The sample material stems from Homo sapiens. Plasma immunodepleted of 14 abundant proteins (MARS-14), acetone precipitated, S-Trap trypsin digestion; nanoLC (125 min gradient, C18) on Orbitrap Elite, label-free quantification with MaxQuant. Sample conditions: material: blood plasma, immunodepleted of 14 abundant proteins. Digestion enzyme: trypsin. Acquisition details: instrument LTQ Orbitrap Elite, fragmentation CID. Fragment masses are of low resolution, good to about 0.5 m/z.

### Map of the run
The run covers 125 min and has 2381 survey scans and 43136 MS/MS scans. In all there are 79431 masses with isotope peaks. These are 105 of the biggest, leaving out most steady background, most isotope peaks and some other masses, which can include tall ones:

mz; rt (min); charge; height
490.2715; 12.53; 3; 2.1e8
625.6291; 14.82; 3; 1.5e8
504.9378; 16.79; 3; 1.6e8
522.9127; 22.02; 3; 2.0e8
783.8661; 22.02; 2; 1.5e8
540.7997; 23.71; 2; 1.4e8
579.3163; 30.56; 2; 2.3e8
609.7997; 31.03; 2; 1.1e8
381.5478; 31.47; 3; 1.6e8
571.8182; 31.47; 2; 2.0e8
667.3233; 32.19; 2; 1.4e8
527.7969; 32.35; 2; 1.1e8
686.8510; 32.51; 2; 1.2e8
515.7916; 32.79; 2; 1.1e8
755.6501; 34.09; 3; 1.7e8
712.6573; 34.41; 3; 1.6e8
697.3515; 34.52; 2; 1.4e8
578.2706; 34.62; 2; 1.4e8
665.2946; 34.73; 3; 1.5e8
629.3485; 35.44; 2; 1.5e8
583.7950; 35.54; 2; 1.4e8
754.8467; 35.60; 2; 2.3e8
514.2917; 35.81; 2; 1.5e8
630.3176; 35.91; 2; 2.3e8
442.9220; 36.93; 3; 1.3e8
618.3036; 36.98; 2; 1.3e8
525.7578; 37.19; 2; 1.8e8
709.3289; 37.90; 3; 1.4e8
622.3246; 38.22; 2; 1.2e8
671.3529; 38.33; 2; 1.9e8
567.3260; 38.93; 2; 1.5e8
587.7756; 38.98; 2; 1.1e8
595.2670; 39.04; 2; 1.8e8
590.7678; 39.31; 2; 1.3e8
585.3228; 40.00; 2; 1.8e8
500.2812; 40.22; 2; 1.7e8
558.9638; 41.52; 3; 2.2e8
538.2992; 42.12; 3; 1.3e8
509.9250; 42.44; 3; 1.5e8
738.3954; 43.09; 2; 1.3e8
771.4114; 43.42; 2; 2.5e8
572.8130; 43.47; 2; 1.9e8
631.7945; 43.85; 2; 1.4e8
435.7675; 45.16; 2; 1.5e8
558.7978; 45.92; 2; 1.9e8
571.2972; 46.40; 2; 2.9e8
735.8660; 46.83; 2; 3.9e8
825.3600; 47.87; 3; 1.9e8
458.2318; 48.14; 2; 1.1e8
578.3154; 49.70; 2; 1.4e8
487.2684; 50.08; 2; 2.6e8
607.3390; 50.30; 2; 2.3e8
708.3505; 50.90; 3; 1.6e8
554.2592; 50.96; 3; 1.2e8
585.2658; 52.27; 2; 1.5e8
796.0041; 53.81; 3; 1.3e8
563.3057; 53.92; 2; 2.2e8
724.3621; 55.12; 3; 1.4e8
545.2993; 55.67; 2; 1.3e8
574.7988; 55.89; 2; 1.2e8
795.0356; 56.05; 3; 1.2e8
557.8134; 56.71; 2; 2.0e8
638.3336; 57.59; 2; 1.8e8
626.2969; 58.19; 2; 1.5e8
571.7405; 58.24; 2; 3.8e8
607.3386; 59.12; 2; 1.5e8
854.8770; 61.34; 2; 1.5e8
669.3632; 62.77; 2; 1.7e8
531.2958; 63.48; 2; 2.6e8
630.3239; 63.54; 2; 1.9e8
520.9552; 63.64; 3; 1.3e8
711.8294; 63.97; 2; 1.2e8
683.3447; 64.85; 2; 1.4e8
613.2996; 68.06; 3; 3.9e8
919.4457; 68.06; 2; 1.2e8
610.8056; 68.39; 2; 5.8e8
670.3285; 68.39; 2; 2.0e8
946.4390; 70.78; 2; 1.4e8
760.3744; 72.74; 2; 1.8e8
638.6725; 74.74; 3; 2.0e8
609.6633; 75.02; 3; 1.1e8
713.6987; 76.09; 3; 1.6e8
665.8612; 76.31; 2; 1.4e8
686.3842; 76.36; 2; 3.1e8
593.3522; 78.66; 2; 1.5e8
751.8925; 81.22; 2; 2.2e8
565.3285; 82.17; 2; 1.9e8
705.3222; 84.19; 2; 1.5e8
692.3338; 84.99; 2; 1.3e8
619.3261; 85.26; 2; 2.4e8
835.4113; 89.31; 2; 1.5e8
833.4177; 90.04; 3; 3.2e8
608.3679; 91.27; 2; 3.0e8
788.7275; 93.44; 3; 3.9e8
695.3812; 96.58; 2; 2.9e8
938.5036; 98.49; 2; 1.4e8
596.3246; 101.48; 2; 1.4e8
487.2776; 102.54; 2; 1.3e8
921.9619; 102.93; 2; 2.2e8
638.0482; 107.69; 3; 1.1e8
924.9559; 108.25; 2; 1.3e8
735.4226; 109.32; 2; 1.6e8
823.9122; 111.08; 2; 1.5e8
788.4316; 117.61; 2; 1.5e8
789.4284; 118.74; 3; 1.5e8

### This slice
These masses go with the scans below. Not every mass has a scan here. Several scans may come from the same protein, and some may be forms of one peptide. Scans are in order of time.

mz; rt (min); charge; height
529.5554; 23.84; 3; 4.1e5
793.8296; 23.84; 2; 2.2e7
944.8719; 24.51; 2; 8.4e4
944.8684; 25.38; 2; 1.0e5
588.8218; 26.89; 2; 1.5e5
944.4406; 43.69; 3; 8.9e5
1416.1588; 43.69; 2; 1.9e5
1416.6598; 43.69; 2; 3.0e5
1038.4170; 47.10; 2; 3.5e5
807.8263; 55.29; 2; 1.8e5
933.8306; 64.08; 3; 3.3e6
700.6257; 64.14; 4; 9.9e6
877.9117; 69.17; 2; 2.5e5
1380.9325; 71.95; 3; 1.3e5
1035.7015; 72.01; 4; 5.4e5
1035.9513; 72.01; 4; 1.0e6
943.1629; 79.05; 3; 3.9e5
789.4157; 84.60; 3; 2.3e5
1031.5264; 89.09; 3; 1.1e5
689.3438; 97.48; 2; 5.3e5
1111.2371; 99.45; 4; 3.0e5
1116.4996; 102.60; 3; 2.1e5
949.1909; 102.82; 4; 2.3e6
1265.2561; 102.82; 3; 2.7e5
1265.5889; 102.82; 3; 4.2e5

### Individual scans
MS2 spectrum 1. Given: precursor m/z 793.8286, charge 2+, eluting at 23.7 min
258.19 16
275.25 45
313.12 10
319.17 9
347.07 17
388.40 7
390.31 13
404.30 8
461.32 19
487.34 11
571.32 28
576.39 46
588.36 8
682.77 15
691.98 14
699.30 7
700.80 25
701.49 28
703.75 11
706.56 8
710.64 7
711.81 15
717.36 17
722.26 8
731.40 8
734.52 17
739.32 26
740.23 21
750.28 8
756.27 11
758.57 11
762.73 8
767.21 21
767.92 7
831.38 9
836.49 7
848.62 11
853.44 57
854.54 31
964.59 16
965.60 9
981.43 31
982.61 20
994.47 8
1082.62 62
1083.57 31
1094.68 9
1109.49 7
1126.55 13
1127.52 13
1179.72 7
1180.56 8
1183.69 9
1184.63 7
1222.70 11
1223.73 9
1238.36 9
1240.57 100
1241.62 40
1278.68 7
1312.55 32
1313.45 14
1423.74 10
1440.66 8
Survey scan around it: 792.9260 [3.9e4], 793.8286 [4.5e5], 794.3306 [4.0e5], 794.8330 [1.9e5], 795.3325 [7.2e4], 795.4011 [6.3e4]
Best candidate: WC(+57.02)GTTQNYDADQK
Match confidence: 0.99
Source protein: Fibronectin (FN1, P02751)
Labelled peaks: 1240.57 [y11] | 1082.62 [y9] | 853.44 [y7] | 576.39 [y5] | 275.25 [y2] | 1241.62 [y11 iso1] | 1312.55 [b11] | 1083.57 [y9 iso1] | 854.54 [y7 iso1] | 981.43 [y8] | 739.32 [y6] | 700.80 [y12 2+] | 982.61 [y8 iso1] | 461.32 [y4] | 734.52 [b6] | 347.07 [b2] | 717.36 [b6-NH3] | 258.19 [y2-NH3] | 1313.45 [b11 iso1] | 1126.55 [b9] | 390.31 [y3] | 848.62 [b7] | 1222.70 [y11-H2O] | 487.34 [b4-H2O] | 1423.74 [b12-NH3] | 1183.69 [y10] | 319.17 [a2] | 1223.73 [y11-H2O iso1] | 831.38 [b7-NH3] | 994.47 [b8-NH3] | 1180.56 [b10-NH3] | 1440.66 [b12] | 706.56 [a6] | 722.26 [y6-NH3] | 588.36 [b5-H2O] | 404.30 [b3] | 1109.49 [b9-NH3] | 1184.63 [y10 iso1] | 836.49 [y7-NH3] | 1179.72 [b10-H2O]

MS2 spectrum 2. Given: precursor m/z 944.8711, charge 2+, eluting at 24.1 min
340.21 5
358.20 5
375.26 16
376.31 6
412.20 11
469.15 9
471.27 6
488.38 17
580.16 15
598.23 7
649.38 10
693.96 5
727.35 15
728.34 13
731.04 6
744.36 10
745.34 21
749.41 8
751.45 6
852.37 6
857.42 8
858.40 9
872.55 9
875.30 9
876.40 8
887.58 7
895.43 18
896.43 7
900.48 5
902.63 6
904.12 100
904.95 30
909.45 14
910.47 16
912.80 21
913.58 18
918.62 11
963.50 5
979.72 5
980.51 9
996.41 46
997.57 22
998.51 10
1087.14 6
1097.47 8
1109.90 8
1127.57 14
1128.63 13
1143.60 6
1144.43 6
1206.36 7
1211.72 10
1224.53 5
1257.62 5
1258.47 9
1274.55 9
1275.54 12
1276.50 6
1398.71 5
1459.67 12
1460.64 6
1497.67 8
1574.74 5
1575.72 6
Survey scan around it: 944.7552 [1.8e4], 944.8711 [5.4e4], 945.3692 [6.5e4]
Best candidate: QGEN(+0.98)GQM(+15.99)MSC(+57.02)TC(+57.02)LGNGK
Match confidence: 0.75
Not ruled out: QGENGQ(+0.98)M(+15.99)MSC(+57.02)TC(+57.02)LGNGK, probability 0.25
Positional isomers that this scan does not fully resolve.
Source protein: Fibronectin (FN1, P02751)
Labelled peaks under the best match: 996.41 [y9] | 997.57 [y9 iso1] | 745.34 [b7-NH3] | 488.38 [y5] | 375.26 [y4] | 909.45 [y8] | 1127.57 [y10] | 1459.67 [y13] | 412.20 [b4-H2O] | 744.36 [b7-H2O] | 469.15 [b5-H2O] | 1274.55 [y11] | 875.30 [b8-H2O] | 980.51 [b9] | 1497.67 [b13-NH3] | 749.41 [y7] | 598.23 [b6-NH3] | 1460.64 [y13 iso1] | 471.27 [y5-NH3] | 1575.72 [y14 iso1] | 852.37 [y15 2+] | 358.20 [y4-NH3] | 1574.74 [y14] | 1257.62 [y11-NH3] | 1224.53 [b11-NH3] | 963.50 [b9-NH3]

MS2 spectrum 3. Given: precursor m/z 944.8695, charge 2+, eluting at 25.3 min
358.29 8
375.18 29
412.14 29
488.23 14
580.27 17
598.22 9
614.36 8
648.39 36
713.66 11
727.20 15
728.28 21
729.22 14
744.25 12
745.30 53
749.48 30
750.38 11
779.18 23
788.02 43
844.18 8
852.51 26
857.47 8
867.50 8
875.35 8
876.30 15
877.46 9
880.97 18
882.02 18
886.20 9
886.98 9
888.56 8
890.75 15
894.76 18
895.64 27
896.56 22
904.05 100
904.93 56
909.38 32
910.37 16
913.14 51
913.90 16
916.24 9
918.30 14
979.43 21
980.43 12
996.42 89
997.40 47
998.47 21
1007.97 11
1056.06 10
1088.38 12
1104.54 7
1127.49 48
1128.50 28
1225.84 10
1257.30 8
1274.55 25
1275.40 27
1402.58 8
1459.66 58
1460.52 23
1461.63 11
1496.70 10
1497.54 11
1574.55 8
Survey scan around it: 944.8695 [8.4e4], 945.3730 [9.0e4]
Best candidate: QGEN(+0.98)GQM(+15.99)MSC(+57.02)TC(+57.02)LGNGK
Match confidence: 0.75
Not ruled out: QGENGQ(+0.98)M(+15.99)MSC(+57.02)TC(+57.02)LGNGK, probability 0.10
Positional isomers that this scan does not fully resolve.
Source protein: Fibronectin (FN1, P02751)
Labelled peaks under the best match: 996.42 [y9] | 1459.66 [y13] | 745.30 [b7-NH3] | 1127.49 [y10] | 997.40 [y9 iso1] | 788.02 [y14 2+] | 648.39 [y6] | 909.38 [y8] | 749.48 [y7] | 412.14 [b4-H2O] | 375.18 [y4] | 1128.50 [y10 iso1] | 852.51 [y15 2+] | 1274.55 [y11] | 1460.52 [y13 iso1] | 979.43 [y9-NH3] | 880.97 [y16 2+] | 910.37 [y8 iso1] | 876.30 [b8-NH3] | 488.23 [y5] | 744.25 [b7-H2O] | 980.43 [b9] | 750.38 [y7 iso1] | 1497.54 [b13-NH3] | 877.46 [b8-NH3 iso1] | 598.22 [b6-NH3] | 1574.55 [y14] | 358.29 [y4-NH3] | 875.35 [b8-H2O] | 1402.58 [y12]

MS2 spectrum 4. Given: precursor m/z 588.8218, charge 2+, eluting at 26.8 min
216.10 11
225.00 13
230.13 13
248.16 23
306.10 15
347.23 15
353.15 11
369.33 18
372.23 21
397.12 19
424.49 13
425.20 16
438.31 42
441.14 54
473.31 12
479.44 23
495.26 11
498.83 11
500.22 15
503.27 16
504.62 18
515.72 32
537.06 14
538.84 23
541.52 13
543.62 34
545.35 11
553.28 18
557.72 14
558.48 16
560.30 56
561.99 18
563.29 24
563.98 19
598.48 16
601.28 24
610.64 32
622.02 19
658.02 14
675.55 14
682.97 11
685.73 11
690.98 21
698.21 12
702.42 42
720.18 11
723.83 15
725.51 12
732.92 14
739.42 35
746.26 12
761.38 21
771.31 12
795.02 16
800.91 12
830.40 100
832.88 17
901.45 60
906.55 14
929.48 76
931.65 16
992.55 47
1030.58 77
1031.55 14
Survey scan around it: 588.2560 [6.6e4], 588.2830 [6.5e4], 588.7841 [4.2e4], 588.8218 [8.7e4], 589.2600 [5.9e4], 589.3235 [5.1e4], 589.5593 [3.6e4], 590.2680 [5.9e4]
Best candidate: (+27.99)-RPGVYTQVTK
Match confidence: 0.85
Source protein: Factor VII-activating protease (HABP2, Q14520)
Labelled peaks: 830.40 [b7] | 1030.58 [b9] | 929.48 [b8] | 992.55 [y9] | 702.42 [b6] | 438.31 [b4] | 739.42 [y6] | 515.72 [b9 2+] | 601.28 [b5] | 248.16 [y2] | 347.23 [y3] | 1031.55 [b9 iso1] | 230.13 [y2-H2O]

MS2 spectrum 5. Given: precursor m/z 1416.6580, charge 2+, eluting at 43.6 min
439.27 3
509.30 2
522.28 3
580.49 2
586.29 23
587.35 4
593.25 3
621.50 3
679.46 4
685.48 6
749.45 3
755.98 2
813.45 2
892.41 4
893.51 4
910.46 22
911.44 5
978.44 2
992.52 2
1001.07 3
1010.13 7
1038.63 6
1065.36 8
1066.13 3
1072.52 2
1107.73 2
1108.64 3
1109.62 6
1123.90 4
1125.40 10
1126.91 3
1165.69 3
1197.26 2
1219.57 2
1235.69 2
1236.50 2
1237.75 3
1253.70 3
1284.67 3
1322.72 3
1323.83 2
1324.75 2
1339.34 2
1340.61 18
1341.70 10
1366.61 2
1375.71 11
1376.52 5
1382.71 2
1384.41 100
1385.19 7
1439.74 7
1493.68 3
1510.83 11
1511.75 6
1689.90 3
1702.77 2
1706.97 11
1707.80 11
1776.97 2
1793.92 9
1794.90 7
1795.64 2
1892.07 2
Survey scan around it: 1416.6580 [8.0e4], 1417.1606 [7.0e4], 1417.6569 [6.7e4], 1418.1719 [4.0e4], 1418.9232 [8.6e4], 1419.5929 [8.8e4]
Best candidate: QAQQMVQPQSPVAVSQSKPGC(+57.02)YDNGK
Match confidence: 0.90
Source protein: Fibronectin (FN1, P02751)
Labelled peaks: 910.46 [y8] | 1340.61 [y12] | 1706.97 [y16] | 1375.71 [b13-H2O] | 1510.83 [y14] | 1341.70 [y12 iso1] | 1125.40 [y10] | 1793.92 [y17] | 1065.36 [y20-H2O 2+] | 1439.74 [y13] | 1010.13 [y19 2+] | 1511.75 [y14 iso1] | 1038.63 [y9] | 1109.62 [b10-NH3] | 1376.52 [b13-H2O iso1] | 892.41 [y8-H2O] | 1123.90 [y21 2+] | 1493.68 [y14-NH3] | 1253.70 [y11] | 439.27 [b4-NH3] | 1236.50 [y11-NH3] | 813.45 [y7]

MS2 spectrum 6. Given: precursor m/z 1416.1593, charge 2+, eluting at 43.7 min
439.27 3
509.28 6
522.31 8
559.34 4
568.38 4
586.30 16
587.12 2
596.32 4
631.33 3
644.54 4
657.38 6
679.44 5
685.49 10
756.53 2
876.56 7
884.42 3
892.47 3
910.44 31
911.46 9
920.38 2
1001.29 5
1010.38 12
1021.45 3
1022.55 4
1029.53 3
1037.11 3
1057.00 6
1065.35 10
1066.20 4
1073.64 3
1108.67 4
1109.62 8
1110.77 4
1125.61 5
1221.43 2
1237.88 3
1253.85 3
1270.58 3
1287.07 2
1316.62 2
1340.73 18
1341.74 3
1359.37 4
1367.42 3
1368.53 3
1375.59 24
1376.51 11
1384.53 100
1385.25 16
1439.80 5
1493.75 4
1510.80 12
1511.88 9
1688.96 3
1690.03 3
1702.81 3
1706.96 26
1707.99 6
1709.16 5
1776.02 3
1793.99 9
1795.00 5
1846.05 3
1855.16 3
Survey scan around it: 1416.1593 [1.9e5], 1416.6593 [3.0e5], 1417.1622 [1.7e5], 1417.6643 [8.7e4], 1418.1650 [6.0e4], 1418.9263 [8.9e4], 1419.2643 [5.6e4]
Against scan 5, this peptide measures about 1.00 Da lighter. The peaks in common include scan 5's y8, y12, y13 and y14.
Best candidate: (-17.03)-QAQQM(+15.99)VQPQSPVAVSQSKPGC(+57.02)YDNGK
Match confidence: 0.99
Source protein: Fibronectin (FN1, P02751)
Labelled peaks: 910.44 [y8] | 1706.96 [y16 or b16] | 1340.73 [y12] | 586.30 [b5] | 1510.80 [y14] | 1010.38 [y19 2+ or b19 2+] | 685.49 [b6] | 1065.35 [y20-H2O 2+] | 1793.99 [y17 or b17] | 911.46 [y8 iso1] | 1511.88 [y14 iso1] | 1109.62 [b21-H2O 2+] | 657.38 [a6] | 1439.80 [y13] | 596.32 [y5] | 1493.75 [y14-NH3] | 568.38 [b5-H2O] | 1341.74 [y12 iso1] | 439.27 [b4] | 587.12 [b5 iso1]

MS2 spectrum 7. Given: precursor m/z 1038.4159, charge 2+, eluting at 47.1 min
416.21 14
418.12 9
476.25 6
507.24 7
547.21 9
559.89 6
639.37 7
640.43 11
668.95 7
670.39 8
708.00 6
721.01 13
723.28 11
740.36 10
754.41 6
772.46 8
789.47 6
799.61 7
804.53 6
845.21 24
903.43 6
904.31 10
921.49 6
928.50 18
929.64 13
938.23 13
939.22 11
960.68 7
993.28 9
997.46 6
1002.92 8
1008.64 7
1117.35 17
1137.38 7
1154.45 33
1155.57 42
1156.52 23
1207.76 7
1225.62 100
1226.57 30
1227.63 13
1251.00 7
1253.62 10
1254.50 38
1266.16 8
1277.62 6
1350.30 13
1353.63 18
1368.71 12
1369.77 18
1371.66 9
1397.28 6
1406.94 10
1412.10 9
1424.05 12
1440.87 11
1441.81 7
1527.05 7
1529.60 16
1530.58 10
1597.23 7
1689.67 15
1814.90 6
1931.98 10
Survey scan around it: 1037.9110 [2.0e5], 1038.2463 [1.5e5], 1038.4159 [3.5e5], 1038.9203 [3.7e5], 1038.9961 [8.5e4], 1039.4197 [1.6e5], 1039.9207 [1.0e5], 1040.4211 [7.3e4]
Best candidate: (+27.99)-GFNC(+57.02)ESKPEAEETC(+57.02)FDK
Match confidence: 0.80
Source protein: Fibronectin (FN1, P02751), if the peptide is right
Labelled peaks: 1225.62 [y10] | 1226.57 [y10 iso1] | 928.50 [y7] | 1353.63 [y11] | 721.01 [y12 2+] | 929.64 [y7 iso1] | 1440.87 [y12] | 723.28 [b6] | 670.39 [y5] | 799.61 [y6] | 1441.81 [y12 iso1] | 507.24 [b4] | 639.37 [b11 2+] | 1207.76 [y10-H2O] | 1814.90 [b15] | 1277.62 [b11] | 754.41 [b13 2+]

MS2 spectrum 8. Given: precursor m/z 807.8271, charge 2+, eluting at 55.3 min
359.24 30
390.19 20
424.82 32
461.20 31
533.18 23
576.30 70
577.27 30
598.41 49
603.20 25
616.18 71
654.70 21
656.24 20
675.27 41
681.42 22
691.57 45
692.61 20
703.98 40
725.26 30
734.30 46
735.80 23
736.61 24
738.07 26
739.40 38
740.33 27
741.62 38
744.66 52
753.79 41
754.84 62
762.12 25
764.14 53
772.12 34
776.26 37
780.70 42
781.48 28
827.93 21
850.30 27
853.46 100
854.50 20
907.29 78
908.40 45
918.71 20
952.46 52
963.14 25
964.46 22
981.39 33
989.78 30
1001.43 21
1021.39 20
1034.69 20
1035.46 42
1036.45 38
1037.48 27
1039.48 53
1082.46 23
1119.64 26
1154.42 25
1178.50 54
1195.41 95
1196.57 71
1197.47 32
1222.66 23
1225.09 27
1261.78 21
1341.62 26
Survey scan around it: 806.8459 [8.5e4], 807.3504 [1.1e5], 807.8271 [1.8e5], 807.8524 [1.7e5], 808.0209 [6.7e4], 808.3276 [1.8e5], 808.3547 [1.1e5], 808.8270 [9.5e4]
Compared with scan 1, this peptide measures about 28.00 Da heavier. Recurring here: that scan's y3, y4, y5, y6, y7, y8 and y9. Moved by the same mass: scan 1's b6 to 762.12, b9 to 1154.42.
Best candidate: (+27.99)-WC(+57.02)GTTQNYDADQK
Match confidence: 0.90
Source protein: Fibronectin (FN1, P02751)
Labelled peaks: 853.46 [y7] | 576.30 [y5] | 1039.48 [b8] | 739.40 [y6] | 981.39 [y8] | 461.20 [y4] | 577.27 [y5 iso1] | 1154.42 [b9] | 762.12 [b6] | 1082.46 [y9] | 1222.66 [y11-H2O] | 533.18 [b4] | 964.46 [y8-NH3] | 1021.39 [b8-H2O] | 390.19 [y3] | 854.50 [y7 iso1]

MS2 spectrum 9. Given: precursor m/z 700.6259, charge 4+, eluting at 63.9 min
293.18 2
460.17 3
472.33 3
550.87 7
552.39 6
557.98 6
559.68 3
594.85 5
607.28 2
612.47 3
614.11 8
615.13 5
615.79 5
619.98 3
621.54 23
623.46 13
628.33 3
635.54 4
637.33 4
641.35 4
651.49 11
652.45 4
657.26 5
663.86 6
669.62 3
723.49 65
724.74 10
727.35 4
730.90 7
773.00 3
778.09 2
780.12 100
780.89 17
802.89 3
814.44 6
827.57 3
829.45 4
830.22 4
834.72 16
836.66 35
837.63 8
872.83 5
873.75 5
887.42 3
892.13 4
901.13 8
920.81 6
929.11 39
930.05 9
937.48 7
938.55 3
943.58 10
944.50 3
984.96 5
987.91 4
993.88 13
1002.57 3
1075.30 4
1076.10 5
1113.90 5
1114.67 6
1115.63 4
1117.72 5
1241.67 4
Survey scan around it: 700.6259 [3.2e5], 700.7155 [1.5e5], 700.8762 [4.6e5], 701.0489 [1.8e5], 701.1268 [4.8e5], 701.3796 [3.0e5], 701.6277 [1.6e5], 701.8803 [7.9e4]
Best candidate: GLKPGVVYEGQLISIQQYGHQEVTR
Match confidence: 0.90
Source protein: Fibronectin (FN1, P02751)
Labelled peaks: 780.12 [y13 2+] | 723.49 [y12 2+] | 929.11 [y16 2+] | 836.66 [y14 2+] | 621.54 [b12 2+] | 834.72 [y22 3+] | 623.46 [y10 2+ or a7] | 993.88 [y17 2+] | 651.49 [b7] | 943.58 [b9] | 814.44 [b8] | 552.39 [b6] | 1117.72 [y9] | 1075.30 [y18 2+] | 652.45 [b7 iso1] | 1241.67 [b12] | 944.50 [b9 iso1] | 778.09 [b15 2+]

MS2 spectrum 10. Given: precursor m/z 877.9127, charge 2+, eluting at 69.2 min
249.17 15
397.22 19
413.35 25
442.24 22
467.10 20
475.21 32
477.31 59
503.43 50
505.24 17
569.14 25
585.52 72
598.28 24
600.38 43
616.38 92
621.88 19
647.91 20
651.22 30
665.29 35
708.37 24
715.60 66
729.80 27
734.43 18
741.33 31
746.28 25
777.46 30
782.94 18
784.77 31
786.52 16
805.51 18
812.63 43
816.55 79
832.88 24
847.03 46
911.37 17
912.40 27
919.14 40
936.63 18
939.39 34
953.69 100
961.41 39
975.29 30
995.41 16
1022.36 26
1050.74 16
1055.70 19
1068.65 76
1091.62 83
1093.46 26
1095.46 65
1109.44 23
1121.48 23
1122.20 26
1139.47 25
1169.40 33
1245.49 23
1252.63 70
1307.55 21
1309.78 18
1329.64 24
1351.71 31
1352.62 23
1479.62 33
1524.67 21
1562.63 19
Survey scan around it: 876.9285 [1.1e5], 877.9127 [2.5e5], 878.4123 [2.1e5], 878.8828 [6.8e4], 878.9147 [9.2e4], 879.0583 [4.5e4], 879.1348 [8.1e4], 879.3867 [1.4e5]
Best candidate: (+27.99)-YSFC(+57.02)TDHTVLVQTR
Match confidence: 0.55
Not ruled out: YS(+27.99)FC(+57.02)TDHTVLVQTR, probability 0.25
Positional isomers that this scan does not fully resolve.
Source protein: Fibronectin (FN1, P02751), if the peptide is right
Labelled peaks under the best match: 953.69 [y8] | 616.38 [y5] | 816.55 [y7] | 1068.65 [y9] | 585.52 [y10 2+] | 1252.63 [b10] | 715.60 [y6] | 477.31 [y8 2+] | 503.43 [y4] | 665.29 [y11 2+] | 939.39 [b7] | 1169.40 [y10] | 1479.62 [b12] | 1351.71 [b11] | 1022.36 [b8-H2O] | 1139.47 [b9] | 1329.64 [y11] | 1121.48 [b9-H2O] | 1352.62 [b11 iso1] | 1562.63 [b13-H2O] | 936.63 [y8-NH3] | 911.37 [a7]

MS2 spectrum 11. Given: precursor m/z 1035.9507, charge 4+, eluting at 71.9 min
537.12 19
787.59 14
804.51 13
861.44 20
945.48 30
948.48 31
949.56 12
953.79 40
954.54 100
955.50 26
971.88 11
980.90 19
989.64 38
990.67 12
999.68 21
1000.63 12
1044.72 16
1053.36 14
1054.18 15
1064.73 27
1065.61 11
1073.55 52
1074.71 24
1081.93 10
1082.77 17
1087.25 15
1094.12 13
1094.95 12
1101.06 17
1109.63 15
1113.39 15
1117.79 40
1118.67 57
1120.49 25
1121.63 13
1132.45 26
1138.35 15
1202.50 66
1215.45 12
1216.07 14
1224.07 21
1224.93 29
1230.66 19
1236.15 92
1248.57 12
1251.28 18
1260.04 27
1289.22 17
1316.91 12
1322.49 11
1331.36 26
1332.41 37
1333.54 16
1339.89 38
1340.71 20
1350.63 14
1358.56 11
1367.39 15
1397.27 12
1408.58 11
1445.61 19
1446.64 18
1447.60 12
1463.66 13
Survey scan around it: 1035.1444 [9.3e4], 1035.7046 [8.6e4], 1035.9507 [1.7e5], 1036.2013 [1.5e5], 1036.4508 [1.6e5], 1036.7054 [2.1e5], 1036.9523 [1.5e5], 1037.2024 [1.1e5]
Best candidate: QLYDHMIDDSMIC(+57.02)AGNLQKPGQDTC(+57.02)QGDSGGPLTC(+57.02)EK isolated at M+1
Match confidence: 0.50
Not ruled out: Q(+0.98)LYDHMIDDSMIC(+57.02)AGNLQKPGQDTC(+57.02)QGDSGGPLTC(+57.02)EK, probability 0.30
The 1 Da shift has two readings: isotope or deamidation.
Source protein: Factor VII-activating protease (HABP2, Q14520), if the peptide is right
Labelled peaks under the best match: 953.79 [y18 2+] | 1117.79 [b19 2+] | 1339.89 [y25 2+] | 989.64 [b17 2+] | 948.48 [y9] | 1260.04 [y24 2+] | 1120.49 [y11] | 1224.07 [y23 2+] | 861.44 [y8] | 1445.61 [b12-NH3] | 537.12 [y4] | 1230.66 [y12-H2O] | 1053.36 [b18 2+] | 804.51 [y7] | 1121.63 [y11 iso1] | 949.56 [y9 iso1] | 1248.57 [y12] | 1408.58 [y13] | 1081.93 [y20 2+]

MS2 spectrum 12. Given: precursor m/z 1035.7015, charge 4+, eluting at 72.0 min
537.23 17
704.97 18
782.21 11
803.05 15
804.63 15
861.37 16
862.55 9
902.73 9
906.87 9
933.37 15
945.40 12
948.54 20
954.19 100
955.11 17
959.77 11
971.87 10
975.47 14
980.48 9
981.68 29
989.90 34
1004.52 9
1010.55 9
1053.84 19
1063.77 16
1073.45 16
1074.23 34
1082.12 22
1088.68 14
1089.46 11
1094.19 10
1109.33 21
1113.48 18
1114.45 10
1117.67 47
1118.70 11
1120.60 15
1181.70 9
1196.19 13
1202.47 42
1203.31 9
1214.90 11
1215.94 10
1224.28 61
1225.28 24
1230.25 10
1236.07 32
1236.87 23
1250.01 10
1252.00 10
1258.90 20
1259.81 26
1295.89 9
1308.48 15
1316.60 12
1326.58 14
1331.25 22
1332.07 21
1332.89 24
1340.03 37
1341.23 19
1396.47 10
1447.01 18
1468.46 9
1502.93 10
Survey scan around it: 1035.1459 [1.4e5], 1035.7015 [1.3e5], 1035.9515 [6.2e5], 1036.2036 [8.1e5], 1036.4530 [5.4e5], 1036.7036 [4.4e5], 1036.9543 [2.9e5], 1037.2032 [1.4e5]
Best candidate: QLYDHMIDDSMIC(+57.02)AGNLQKPGQDTC(+57.02)QGDSGGPLTC(+57.02)EK
Match confidence: 0.99
Source protein: Factor VII-activating protease (HABP2, Q14520)
Labelled peaks: 954.19 [y18 2+] | 1224.28 [y23 2+] | 1117.67 [b19 2+] | 1340.03 [y25 2+] | 989.90 [b17 2+] | 1259.81 [y24 2+] | 1082.12 [y20 2+] | 948.54 [y9] | 1258.90 [b22 2+] | 1053.84 [b18 2+] | 704.97 [y13 2+] | 1447.01 [b25 2+] | 1113.48 [b9-H2O] | 537.23 [y4] | 861.37 [y8] | 1120.60 [y11] | 1114.45 [b9-H2O iso1] | 1396.47 [y26 2+] | 862.55 [y8 iso1]

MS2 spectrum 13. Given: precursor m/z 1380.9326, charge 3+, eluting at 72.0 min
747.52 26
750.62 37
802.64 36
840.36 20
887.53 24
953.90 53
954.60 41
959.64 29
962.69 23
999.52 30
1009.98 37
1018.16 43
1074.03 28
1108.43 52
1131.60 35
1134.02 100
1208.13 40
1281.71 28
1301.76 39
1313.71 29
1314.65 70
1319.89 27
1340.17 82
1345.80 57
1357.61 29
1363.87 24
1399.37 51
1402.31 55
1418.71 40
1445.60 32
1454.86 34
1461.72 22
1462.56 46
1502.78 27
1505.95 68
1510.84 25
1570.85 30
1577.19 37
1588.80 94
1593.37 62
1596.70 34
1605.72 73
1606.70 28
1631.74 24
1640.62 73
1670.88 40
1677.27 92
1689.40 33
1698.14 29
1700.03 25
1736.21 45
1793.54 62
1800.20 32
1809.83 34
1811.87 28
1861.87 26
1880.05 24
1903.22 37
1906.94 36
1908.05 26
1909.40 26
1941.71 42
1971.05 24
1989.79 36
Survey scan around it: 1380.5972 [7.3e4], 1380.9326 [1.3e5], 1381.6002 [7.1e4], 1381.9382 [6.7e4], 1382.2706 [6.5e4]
Best candidate: QLYDHMIDDSMIC(+57.02)AGNLQKPGQDTC(+57.02)QGDSGGPLTC(+57.02)EK isolated at M+1
Match confidence: 0.65
Not ruled out: QLYDHMIDDSMIC(+57.02)AGN(+0.98)LQKPGQDTC(+57.02)QGDSGGPLTC(+57.02)EK, probability 0.10; QLYDHMIDDSMIC(+57.02)AGNLQ(+0.98)KPGQDTC(+57.02)QGDSGGPLTC(+57.02)EK, probability 0.10
Source protein: Factor VII-activating protease (HABP2, Q14520)
Labelled peaks under the best match: 1640.62 [b29 2+] | 953.90 [y18 2+] | 1462.56 [b12] | 1018.16 [y19 2+] | 1906.94 [y18] | 1131.60 [b9] | 1596.70 [b28 2+] | 1809.83 [y17] | 999.52 [b8-NH3] | 1357.61 [b24-H2O 2+] | 1908.05 [y18 iso1] | 747.52 [y6] | 1510.84 [b26 2+] | 1461.72 [y27 2+] | 840.36 [y24 3+]

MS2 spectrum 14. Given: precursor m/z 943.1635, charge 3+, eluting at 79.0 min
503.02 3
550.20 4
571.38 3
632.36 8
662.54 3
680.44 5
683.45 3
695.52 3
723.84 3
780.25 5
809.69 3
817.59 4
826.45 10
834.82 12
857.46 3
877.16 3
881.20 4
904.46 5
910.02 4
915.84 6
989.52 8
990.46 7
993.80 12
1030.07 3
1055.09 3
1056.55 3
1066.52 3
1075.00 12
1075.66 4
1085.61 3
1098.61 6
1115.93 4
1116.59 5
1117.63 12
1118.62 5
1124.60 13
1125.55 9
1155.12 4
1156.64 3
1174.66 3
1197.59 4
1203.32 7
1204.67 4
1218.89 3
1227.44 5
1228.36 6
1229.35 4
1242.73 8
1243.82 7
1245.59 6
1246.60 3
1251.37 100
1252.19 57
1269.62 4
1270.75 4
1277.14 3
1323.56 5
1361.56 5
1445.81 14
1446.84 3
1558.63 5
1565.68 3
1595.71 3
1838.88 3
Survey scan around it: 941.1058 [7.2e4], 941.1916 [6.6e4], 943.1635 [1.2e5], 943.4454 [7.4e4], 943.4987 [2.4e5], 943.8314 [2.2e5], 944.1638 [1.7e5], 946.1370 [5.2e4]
Relative to scan 9, this peptide measures about 27.99 Da heavier. The peaks in common include that scan's y9, y17 2+, y18 2+ and y22 3+. Moved by the same mass: scan 9's b12 to 1269.62.
Best candidate: (+27.99)-GLKPGVVYEGQLISIQQYGHQEVTR
Match confidence: 0.85
Source protein: Fibronectin (FN1, P02751)
Labelled peaks: 1251.37 [y22 2+] | 1445.81 [y12] | 1124.60 [y19 2+] | 834.82 [y22 3+] | 993.80 [y17 2+] | 1075.00 [y18 2+] | 1117.63 [y9] | 826.45 [y7] | 989.52 [y8] | 632.36 [y5] | 1245.59 [y10] | 1098.61 [b20 2+] | 1118.62 [y9 iso1] | 1269.62 [b12] | 1030.07 [b19 2+] | 1446.84 [y12 iso1] | 1156.64 [b11] | 1246.60 [y10 iso1]

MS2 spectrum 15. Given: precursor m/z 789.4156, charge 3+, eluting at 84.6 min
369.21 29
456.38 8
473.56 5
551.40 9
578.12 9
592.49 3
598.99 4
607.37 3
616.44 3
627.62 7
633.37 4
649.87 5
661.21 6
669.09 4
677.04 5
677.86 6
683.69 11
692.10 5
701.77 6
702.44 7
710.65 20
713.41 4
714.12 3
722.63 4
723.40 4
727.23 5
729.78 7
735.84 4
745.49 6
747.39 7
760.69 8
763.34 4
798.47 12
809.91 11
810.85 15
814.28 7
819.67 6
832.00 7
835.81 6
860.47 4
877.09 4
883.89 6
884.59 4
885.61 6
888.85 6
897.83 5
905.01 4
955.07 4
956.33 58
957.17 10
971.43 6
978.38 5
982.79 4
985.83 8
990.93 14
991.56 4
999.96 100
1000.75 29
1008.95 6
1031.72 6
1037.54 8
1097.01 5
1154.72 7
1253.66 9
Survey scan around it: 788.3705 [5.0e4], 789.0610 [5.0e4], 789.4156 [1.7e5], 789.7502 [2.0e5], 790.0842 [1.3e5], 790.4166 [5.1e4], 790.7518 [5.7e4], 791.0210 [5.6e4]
Best candidate: (+27.99)-DTLTSRPAQGVVTTLENVSPPR
Match confidence: 0.30
Source protein: Fibronectin (FN1, P02751), if the peptide is right
Labelled peaks: 999.96 [b19 2+] | 956.33 [b18 2+] | 369.21 [y3] | 990.93 [b19-H2O 2+ or b19-NH3 2+] | 798.47 [y7] | 578.12 [b11 2+] | 1253.66 [b12] | 456.38 [y4] | 1037.54 [b10-H2O] | 627.62 [b12 2+] | 702.44 [b6] | 1154.72 [b11]

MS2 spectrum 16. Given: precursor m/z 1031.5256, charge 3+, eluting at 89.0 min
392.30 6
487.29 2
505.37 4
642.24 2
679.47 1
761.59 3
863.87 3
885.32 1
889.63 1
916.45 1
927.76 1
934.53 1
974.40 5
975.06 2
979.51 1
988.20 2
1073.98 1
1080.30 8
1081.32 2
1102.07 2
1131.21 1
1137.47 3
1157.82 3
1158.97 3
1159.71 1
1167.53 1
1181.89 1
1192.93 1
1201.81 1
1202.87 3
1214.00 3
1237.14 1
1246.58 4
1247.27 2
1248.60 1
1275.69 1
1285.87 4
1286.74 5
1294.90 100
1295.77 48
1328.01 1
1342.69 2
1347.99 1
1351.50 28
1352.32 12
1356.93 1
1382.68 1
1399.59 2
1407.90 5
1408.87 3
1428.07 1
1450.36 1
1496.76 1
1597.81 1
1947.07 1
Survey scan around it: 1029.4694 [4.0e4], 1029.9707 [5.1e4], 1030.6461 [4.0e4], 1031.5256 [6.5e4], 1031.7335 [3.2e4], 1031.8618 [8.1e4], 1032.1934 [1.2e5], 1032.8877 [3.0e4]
Best candidate: (+27.99)-IHILPSMNPDGYEVAAAQGPNKPGYLVGR
Match confidence: 0.85
Source protein: Carboxypeptidase N catalytic chain (CPN1, P15169)
Labelled peaks: 1294.90 [y25 2+] | 1351.50 [y26 2+] | 1080.30 [y21 2+] | 392.30 [b3] | 974.40 [y19 2+] | 1407.90 [y27 2+] | 1285.87 [y12] | 505.37 [b4] | 1246.58 [y24 2+] | 1202.87 [y23 2+] | 1137.47 [y22 2+] | 1157.82 [y11] | 1158.97 [y11 iso1] | 761.59 [y7]

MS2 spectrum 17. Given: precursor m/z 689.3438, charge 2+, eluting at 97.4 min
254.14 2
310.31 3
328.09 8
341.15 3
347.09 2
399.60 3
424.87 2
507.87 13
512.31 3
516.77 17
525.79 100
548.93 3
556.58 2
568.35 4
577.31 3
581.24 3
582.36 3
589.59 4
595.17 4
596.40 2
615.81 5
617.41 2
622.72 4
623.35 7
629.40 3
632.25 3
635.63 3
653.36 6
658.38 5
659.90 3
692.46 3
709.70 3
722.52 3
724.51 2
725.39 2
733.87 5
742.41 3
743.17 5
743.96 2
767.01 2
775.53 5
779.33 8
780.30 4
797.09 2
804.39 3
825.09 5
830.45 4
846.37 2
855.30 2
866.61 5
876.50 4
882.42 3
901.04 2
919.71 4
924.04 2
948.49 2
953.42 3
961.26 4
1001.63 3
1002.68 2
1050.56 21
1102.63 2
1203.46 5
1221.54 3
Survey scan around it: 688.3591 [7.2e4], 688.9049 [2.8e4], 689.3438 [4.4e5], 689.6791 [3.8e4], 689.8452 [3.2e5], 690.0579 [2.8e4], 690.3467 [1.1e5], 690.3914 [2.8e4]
Best candidate: (+27.99)-WLPSSSPVTGYR
Match confidence: 0.85
Source protein: Fibronectin (FN1, P02751)
Labelled peaks: 525.79 [y10 2+] | 1050.56 [y10] | 516.77 [y10-H2O 2+] | 779.33 [y7] | 328.09 [b2] | 1203.46 [b11] | 780.30 [y7 iso1] | 595.17 [y5] | 581.24 [b5-H2O] | 512.31 [b4] | 692.46 [y6] | 577.31 [y5-H2O] | 953.42 [y9] | 882.42 [b8]

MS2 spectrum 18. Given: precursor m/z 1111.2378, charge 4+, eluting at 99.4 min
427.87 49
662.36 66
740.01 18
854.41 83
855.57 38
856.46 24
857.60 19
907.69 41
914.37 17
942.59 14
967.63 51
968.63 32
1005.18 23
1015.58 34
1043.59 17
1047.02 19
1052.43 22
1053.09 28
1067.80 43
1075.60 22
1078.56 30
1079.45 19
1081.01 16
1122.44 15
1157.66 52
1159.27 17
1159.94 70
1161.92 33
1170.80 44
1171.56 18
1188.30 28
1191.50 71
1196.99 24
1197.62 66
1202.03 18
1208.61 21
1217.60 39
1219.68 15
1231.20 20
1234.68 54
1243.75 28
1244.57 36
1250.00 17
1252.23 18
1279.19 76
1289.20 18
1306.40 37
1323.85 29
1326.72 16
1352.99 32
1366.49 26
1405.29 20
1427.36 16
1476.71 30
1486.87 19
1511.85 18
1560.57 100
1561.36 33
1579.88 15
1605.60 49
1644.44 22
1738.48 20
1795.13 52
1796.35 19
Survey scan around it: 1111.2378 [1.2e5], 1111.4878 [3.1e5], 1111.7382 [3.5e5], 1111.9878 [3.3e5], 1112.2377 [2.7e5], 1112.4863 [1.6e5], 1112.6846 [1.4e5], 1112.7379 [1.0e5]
Best candidate: QMLC(+57.02)TC(+57.02)LGNGVSC(+57.02)QETAVTQTYGGNSN(+0.98)GEPC(+57.02)VLPFTYNGR
Match confidence: 0.25
Not ruled out: QMLC(+57.02)TC(+57.02)LGN(+0.98)GVSC(+57.02)QETAVTQTYGGNSNGEPC(+57.02)VLPFTYNGR, probability 0.05
Positional isomers that this scan does not fully resolve.
Source protein: Fibronectin (FN1, P02751), if the peptide is right
Labelled peaks under the best match: 1560.57 [b29 2+] | 854.41 [y7] | 662.36 [y11 2+] | 1234.68 [b11] | 1795.13 [b33 2+] | 967.63 [y8] | 427.87 [y7 2+] | 1170.80 [b21 2+] | 907.69 [b7] | 855.57 [y7 iso1] | 1161.92 [b21-H2O 2+] | 968.63 [y8 iso1] | 1352.99 [y25 2+] | 1078.56 [b9] | 1323.85 [y11] | 1366.49 [b25 2+] | 1738.48 [b32 2+] | 1079.45 [b9 iso1] | 1486.87 [b28-H2O 2+] | 1252.23 [b22 2+]

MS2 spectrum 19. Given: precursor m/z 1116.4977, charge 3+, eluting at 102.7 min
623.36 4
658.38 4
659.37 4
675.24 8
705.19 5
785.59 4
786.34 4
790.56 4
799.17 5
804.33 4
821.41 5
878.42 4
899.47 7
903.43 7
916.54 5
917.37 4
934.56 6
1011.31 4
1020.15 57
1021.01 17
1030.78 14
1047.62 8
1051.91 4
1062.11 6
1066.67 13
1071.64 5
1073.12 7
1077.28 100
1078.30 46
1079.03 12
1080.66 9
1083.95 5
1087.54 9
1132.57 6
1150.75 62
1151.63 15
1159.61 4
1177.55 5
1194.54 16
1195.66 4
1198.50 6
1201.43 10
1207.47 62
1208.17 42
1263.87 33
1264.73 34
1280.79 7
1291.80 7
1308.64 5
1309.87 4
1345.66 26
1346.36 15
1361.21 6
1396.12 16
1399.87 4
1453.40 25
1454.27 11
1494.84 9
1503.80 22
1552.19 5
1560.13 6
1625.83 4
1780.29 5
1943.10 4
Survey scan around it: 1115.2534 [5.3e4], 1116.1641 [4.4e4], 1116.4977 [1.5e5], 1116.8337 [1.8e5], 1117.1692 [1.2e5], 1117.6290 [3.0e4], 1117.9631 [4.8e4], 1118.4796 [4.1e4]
Best candidate: NPETDTYILFN(+0.98)PWC(+57.02)EDDAVYLDNEKER
Match confidence: 0.70
Not ruled out: NPETDTYILFNPWC(+57.02)EDDAVYLDNEKER isolated at M+1, probability 0.10
The 1 Da shift has two readings: isotope or deamidation.
Source protein: Coagulation factor XIII A chain (F13A1, P00488), if the peptide is right
Labelled peaks under the best match: 1077.28 [y17 2+] | 1207.47 [y19 2+] | 1150.75 [y18 2+] | 1020.15 [y16 2+] | 1263.87 [y20 2+] | 1345.66 [y21 2+] | 1396.12 [y22 2+] | 1194.54 [b10] | 1066.67 [y8] | 1047.62 [b9] | 675.24 [y5] | 903.43 [y7] | 1291.80 [b11-H2O] | 934.56 [b8] | 1132.57 [b19-H2O 2+] | 821.41 [b7] | 1177.55 [b10-NH3] | 916.54 [b8-H2O] | 878.42 [y14 2+] | 804.33 [b7-NH3] | 790.56 [y6] | 1195.66 [b10 iso1]

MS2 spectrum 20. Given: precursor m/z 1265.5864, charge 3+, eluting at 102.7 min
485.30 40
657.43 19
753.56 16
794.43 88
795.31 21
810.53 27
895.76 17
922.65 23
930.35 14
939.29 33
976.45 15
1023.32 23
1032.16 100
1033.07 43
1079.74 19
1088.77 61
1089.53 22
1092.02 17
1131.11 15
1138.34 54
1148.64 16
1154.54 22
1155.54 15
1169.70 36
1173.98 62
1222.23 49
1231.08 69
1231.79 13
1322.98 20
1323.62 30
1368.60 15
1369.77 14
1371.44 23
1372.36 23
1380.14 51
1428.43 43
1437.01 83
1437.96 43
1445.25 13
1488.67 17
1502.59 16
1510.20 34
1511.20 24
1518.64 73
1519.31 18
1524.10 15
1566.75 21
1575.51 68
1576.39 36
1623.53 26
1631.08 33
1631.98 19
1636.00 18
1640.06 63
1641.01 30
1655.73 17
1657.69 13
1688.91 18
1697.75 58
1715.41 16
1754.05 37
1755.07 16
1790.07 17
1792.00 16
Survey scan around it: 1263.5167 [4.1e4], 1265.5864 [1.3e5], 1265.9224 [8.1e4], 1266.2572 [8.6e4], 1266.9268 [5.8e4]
Best candidate: GMVLDENYNNLANAVISVSGIN(+0.98)HDVTSGDHGDYFR
Match confidence: 0.70
Not ruled out: GMVLDENYNNLAN(+0.98)AVISVSGINHDVTSGDHGDYFR, probability 0.10
Positional isomers that this scan does not fully resolve.
Source protein: Carboxypeptidase N catalytic chain (CPN1, P15169), if the peptide is right
Labelled peaks under the best match: 794.43 [y6] | 1437.01 [y27 2+] | 1518.64 [y28 2+] | 1231.08 [y23 2+] | 1575.51 [y29 2+] | 1640.06 [y30 2+] | 1173.98 [y22 2+] | 1697.75 [y31 2+] | 1138.34 [y21 2+] | 1380.14 [y26 2+] | 485.30 [y3] | 1754.05 [y32 2+] | 939.29 [y17 2+] | 1323.62 [y25 2+] | 1371.44 [y26-H2O 2+ or b26 2+] | 1154.54 [y10] | 1566.75 [y29-H2O 2+] | 795.31 [y6 iso1] | 657.43 [y5] | 1688.91 [y31-H2O 2+] | 1655.73 [b32 2+] | 1488.67 [y13-NH3] | 753.56 [y13 2+ or y21-H2O 3+] | 1502.59 [b14-NH3] | 1368.60 [y12] | 1155.54 [y10 iso1] | 1369.77 [y12 iso1]

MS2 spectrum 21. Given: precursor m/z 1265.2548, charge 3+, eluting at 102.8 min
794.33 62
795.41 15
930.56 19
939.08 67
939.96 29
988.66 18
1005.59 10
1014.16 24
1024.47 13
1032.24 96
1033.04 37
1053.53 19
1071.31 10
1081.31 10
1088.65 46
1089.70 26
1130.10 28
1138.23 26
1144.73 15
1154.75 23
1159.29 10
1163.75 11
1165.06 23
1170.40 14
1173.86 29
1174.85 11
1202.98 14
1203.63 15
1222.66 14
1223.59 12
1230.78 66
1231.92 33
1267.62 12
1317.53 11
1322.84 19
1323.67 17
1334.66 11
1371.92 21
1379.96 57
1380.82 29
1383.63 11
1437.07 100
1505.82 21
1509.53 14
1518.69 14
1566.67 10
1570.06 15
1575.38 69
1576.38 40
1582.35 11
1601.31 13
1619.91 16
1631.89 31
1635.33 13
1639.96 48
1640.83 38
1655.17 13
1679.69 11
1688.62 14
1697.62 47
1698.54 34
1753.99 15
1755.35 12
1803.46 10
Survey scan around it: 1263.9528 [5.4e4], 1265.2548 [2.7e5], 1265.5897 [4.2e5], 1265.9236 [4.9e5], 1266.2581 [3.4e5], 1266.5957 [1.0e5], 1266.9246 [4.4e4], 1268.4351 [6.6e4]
Best candidate: GMVLDENYNNLANAVISVSGINHDVTSGDHGDYFR
Match confidence: 0.99
Source protein: Carboxypeptidase N catalytic chain (CPN1, P15169)
Labelled peaks: 1437.07 [y27 2+] | 1032.24 [y19 2+] | 1575.38 [y29 2+] | 939.08 [y17 2+] | 1230.78 [y23 2+] | 794.33 [y6] | 1379.96 [y26 2+] | 1639.96 [y30 2+] | 1697.62 [y31 2+] | 1088.65 [y20 2+] | 1173.86 [y22 2+] | 1138.23 [y21 2+] | 1505.82 [y13] | 1053.53 [y9] | 1322.84 [y25 2+] | 988.66 [y18 2+] | 1619.91 [y14] | 795.41 [y6 iso1] | 1753.99 [y32 2+] | 1518.69 [y28 2+] | 1655.17 [b32 2+] | 1334.66 [b12] | 1317.53 [b12-NH3] | 1803.46 [y33 2+]

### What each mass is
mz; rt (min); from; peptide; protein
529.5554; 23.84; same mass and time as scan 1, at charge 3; WC(+57.02)GTTQNYDADQK; FN1
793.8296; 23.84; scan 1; WC(+57.02)GTTQNYDADQK; FN1
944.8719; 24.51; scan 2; QGEN(+0.98)GQM(+15.99)MSC(+57.02)TC(+57.02)LGNGK (site uncertain); FN1
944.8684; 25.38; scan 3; QGEN(+0.98)GQM(+15.99)MSC(+57.02)TC(+57.02)LGNGK (site uncertain); FN1
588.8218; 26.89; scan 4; (+27.99)-RPGVYTQVTK; HABP2
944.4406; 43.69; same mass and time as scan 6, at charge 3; (-17.03)-QAQQM(+15.99)VQPQSPVAVSQSKPGC(+57.02)YDNGK; FN1
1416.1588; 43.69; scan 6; (-17.03)-QAQQM(+15.99)VQPQSPVAVSQSKPGC(+57.02)YDNGK; FN1
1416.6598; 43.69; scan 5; QAQQMVQPQSPVAVSQSKPGC(+57.02)YDNGK; FN1
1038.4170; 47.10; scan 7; (+27.99)-GFNC(+57.02)ESKPEAEETC(+57.02)FDK (uncertain); FN1, if the peptide is right
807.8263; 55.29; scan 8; (+27.99)-WC(+57.02)GTTQNYDADQK; FN1
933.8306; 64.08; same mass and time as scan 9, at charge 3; GLKPGVVYEGQLISIQQYGHQEVTR; FN1
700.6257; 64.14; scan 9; GLKPGVVYEGQLISIQQYGHQEVTR; FN1
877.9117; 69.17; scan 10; (+27.99)-YSFC(+57.02)TDHTVLVQTR (uncertain); FN1, if the peptide is right
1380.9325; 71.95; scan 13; QLYDHMIDDSMIC(+57.02)AGNLQKPGQDTC(+57.02)QGDSGGPLTC(+57.02)EK isolated at M+1 (modification uncertain); HABP2
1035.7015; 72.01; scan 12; QLYDHMIDDSMIC(+57.02)AGNLQKPGQDTC(+57.02)QGDSGGPLTC(+57.02)EK; HABP2
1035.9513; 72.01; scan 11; QLYDHMIDDSMIC(+57.02)AGNLQKPGQDTC(+57.02)QGDSGGPLTC(+57.02)EK isolated at M+1 (only a guess); HABP2, if the peptide is right
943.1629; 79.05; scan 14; (+27.99)-GLKPGVVYEGQLISIQQYGHQEVTR; FN1
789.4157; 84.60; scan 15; (+27.99)-DTLTSRPAQGVVTTLENVSPPR (only a guess); FN1, if the peptide is right
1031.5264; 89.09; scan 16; (+27.99)-IHILPSMNPDGYEVAAAQGPNKPGYLVGR; CPN1
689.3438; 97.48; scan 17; (+27.99)-WLPSSSPVTGYR; FN1
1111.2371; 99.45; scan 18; QMLC(+57.02)TC(+57.02)LGNGVSC(+57.02)QETAVTQTYGGNSN(+0.98)GEPC(+57.02)VLPFTYNGR (only a guess); FN1, if the peptide is right
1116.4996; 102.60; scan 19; NPETDTYILFN(+0.98)PWC(+57.02)EDDAVYLDNEKER (uncertain); F13A1, if the peptide is right
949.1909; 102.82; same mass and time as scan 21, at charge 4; GMVLDENYNNLANAVISVSGINHDVTSGDHGDYFR; CPN1
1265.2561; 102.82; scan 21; GMVLDENYNNLANAVISVSGINHDVTSGDHGDYFR; CPN1
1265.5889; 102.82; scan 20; GMVLDENYNNLANAVISVSGIN(+0.98)HDVTSGDHGDYFR (uncertain); CPN1, if the peptide is right

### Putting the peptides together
- Scans 1, 2, 3, 5, 6, 8, 9, 14 and 17: 5 peptides of Fibronectin (FN1, P02751). These scans cover residues 32-57, 445-457, 670-694, 1653-1664 and 2358-2374 of its 2477 residues. Scans 7, 10, 15 and 18 may belong here too.
- Scans 4, 12 and 13: 2 peptides of Factor VII-activating protease (HABP2, Q14520). These scans cover residues 481-517 and 536-545 of its 560 residues. Scan 11 may belong here too.
- Scans 16 and 21: 2 peptides of Carboxypeptidase N catalytic chain (CPN1, P15169). These scans cover residues 123-151 and 344-378 of its 458 residues. Scan 20 may belong here too.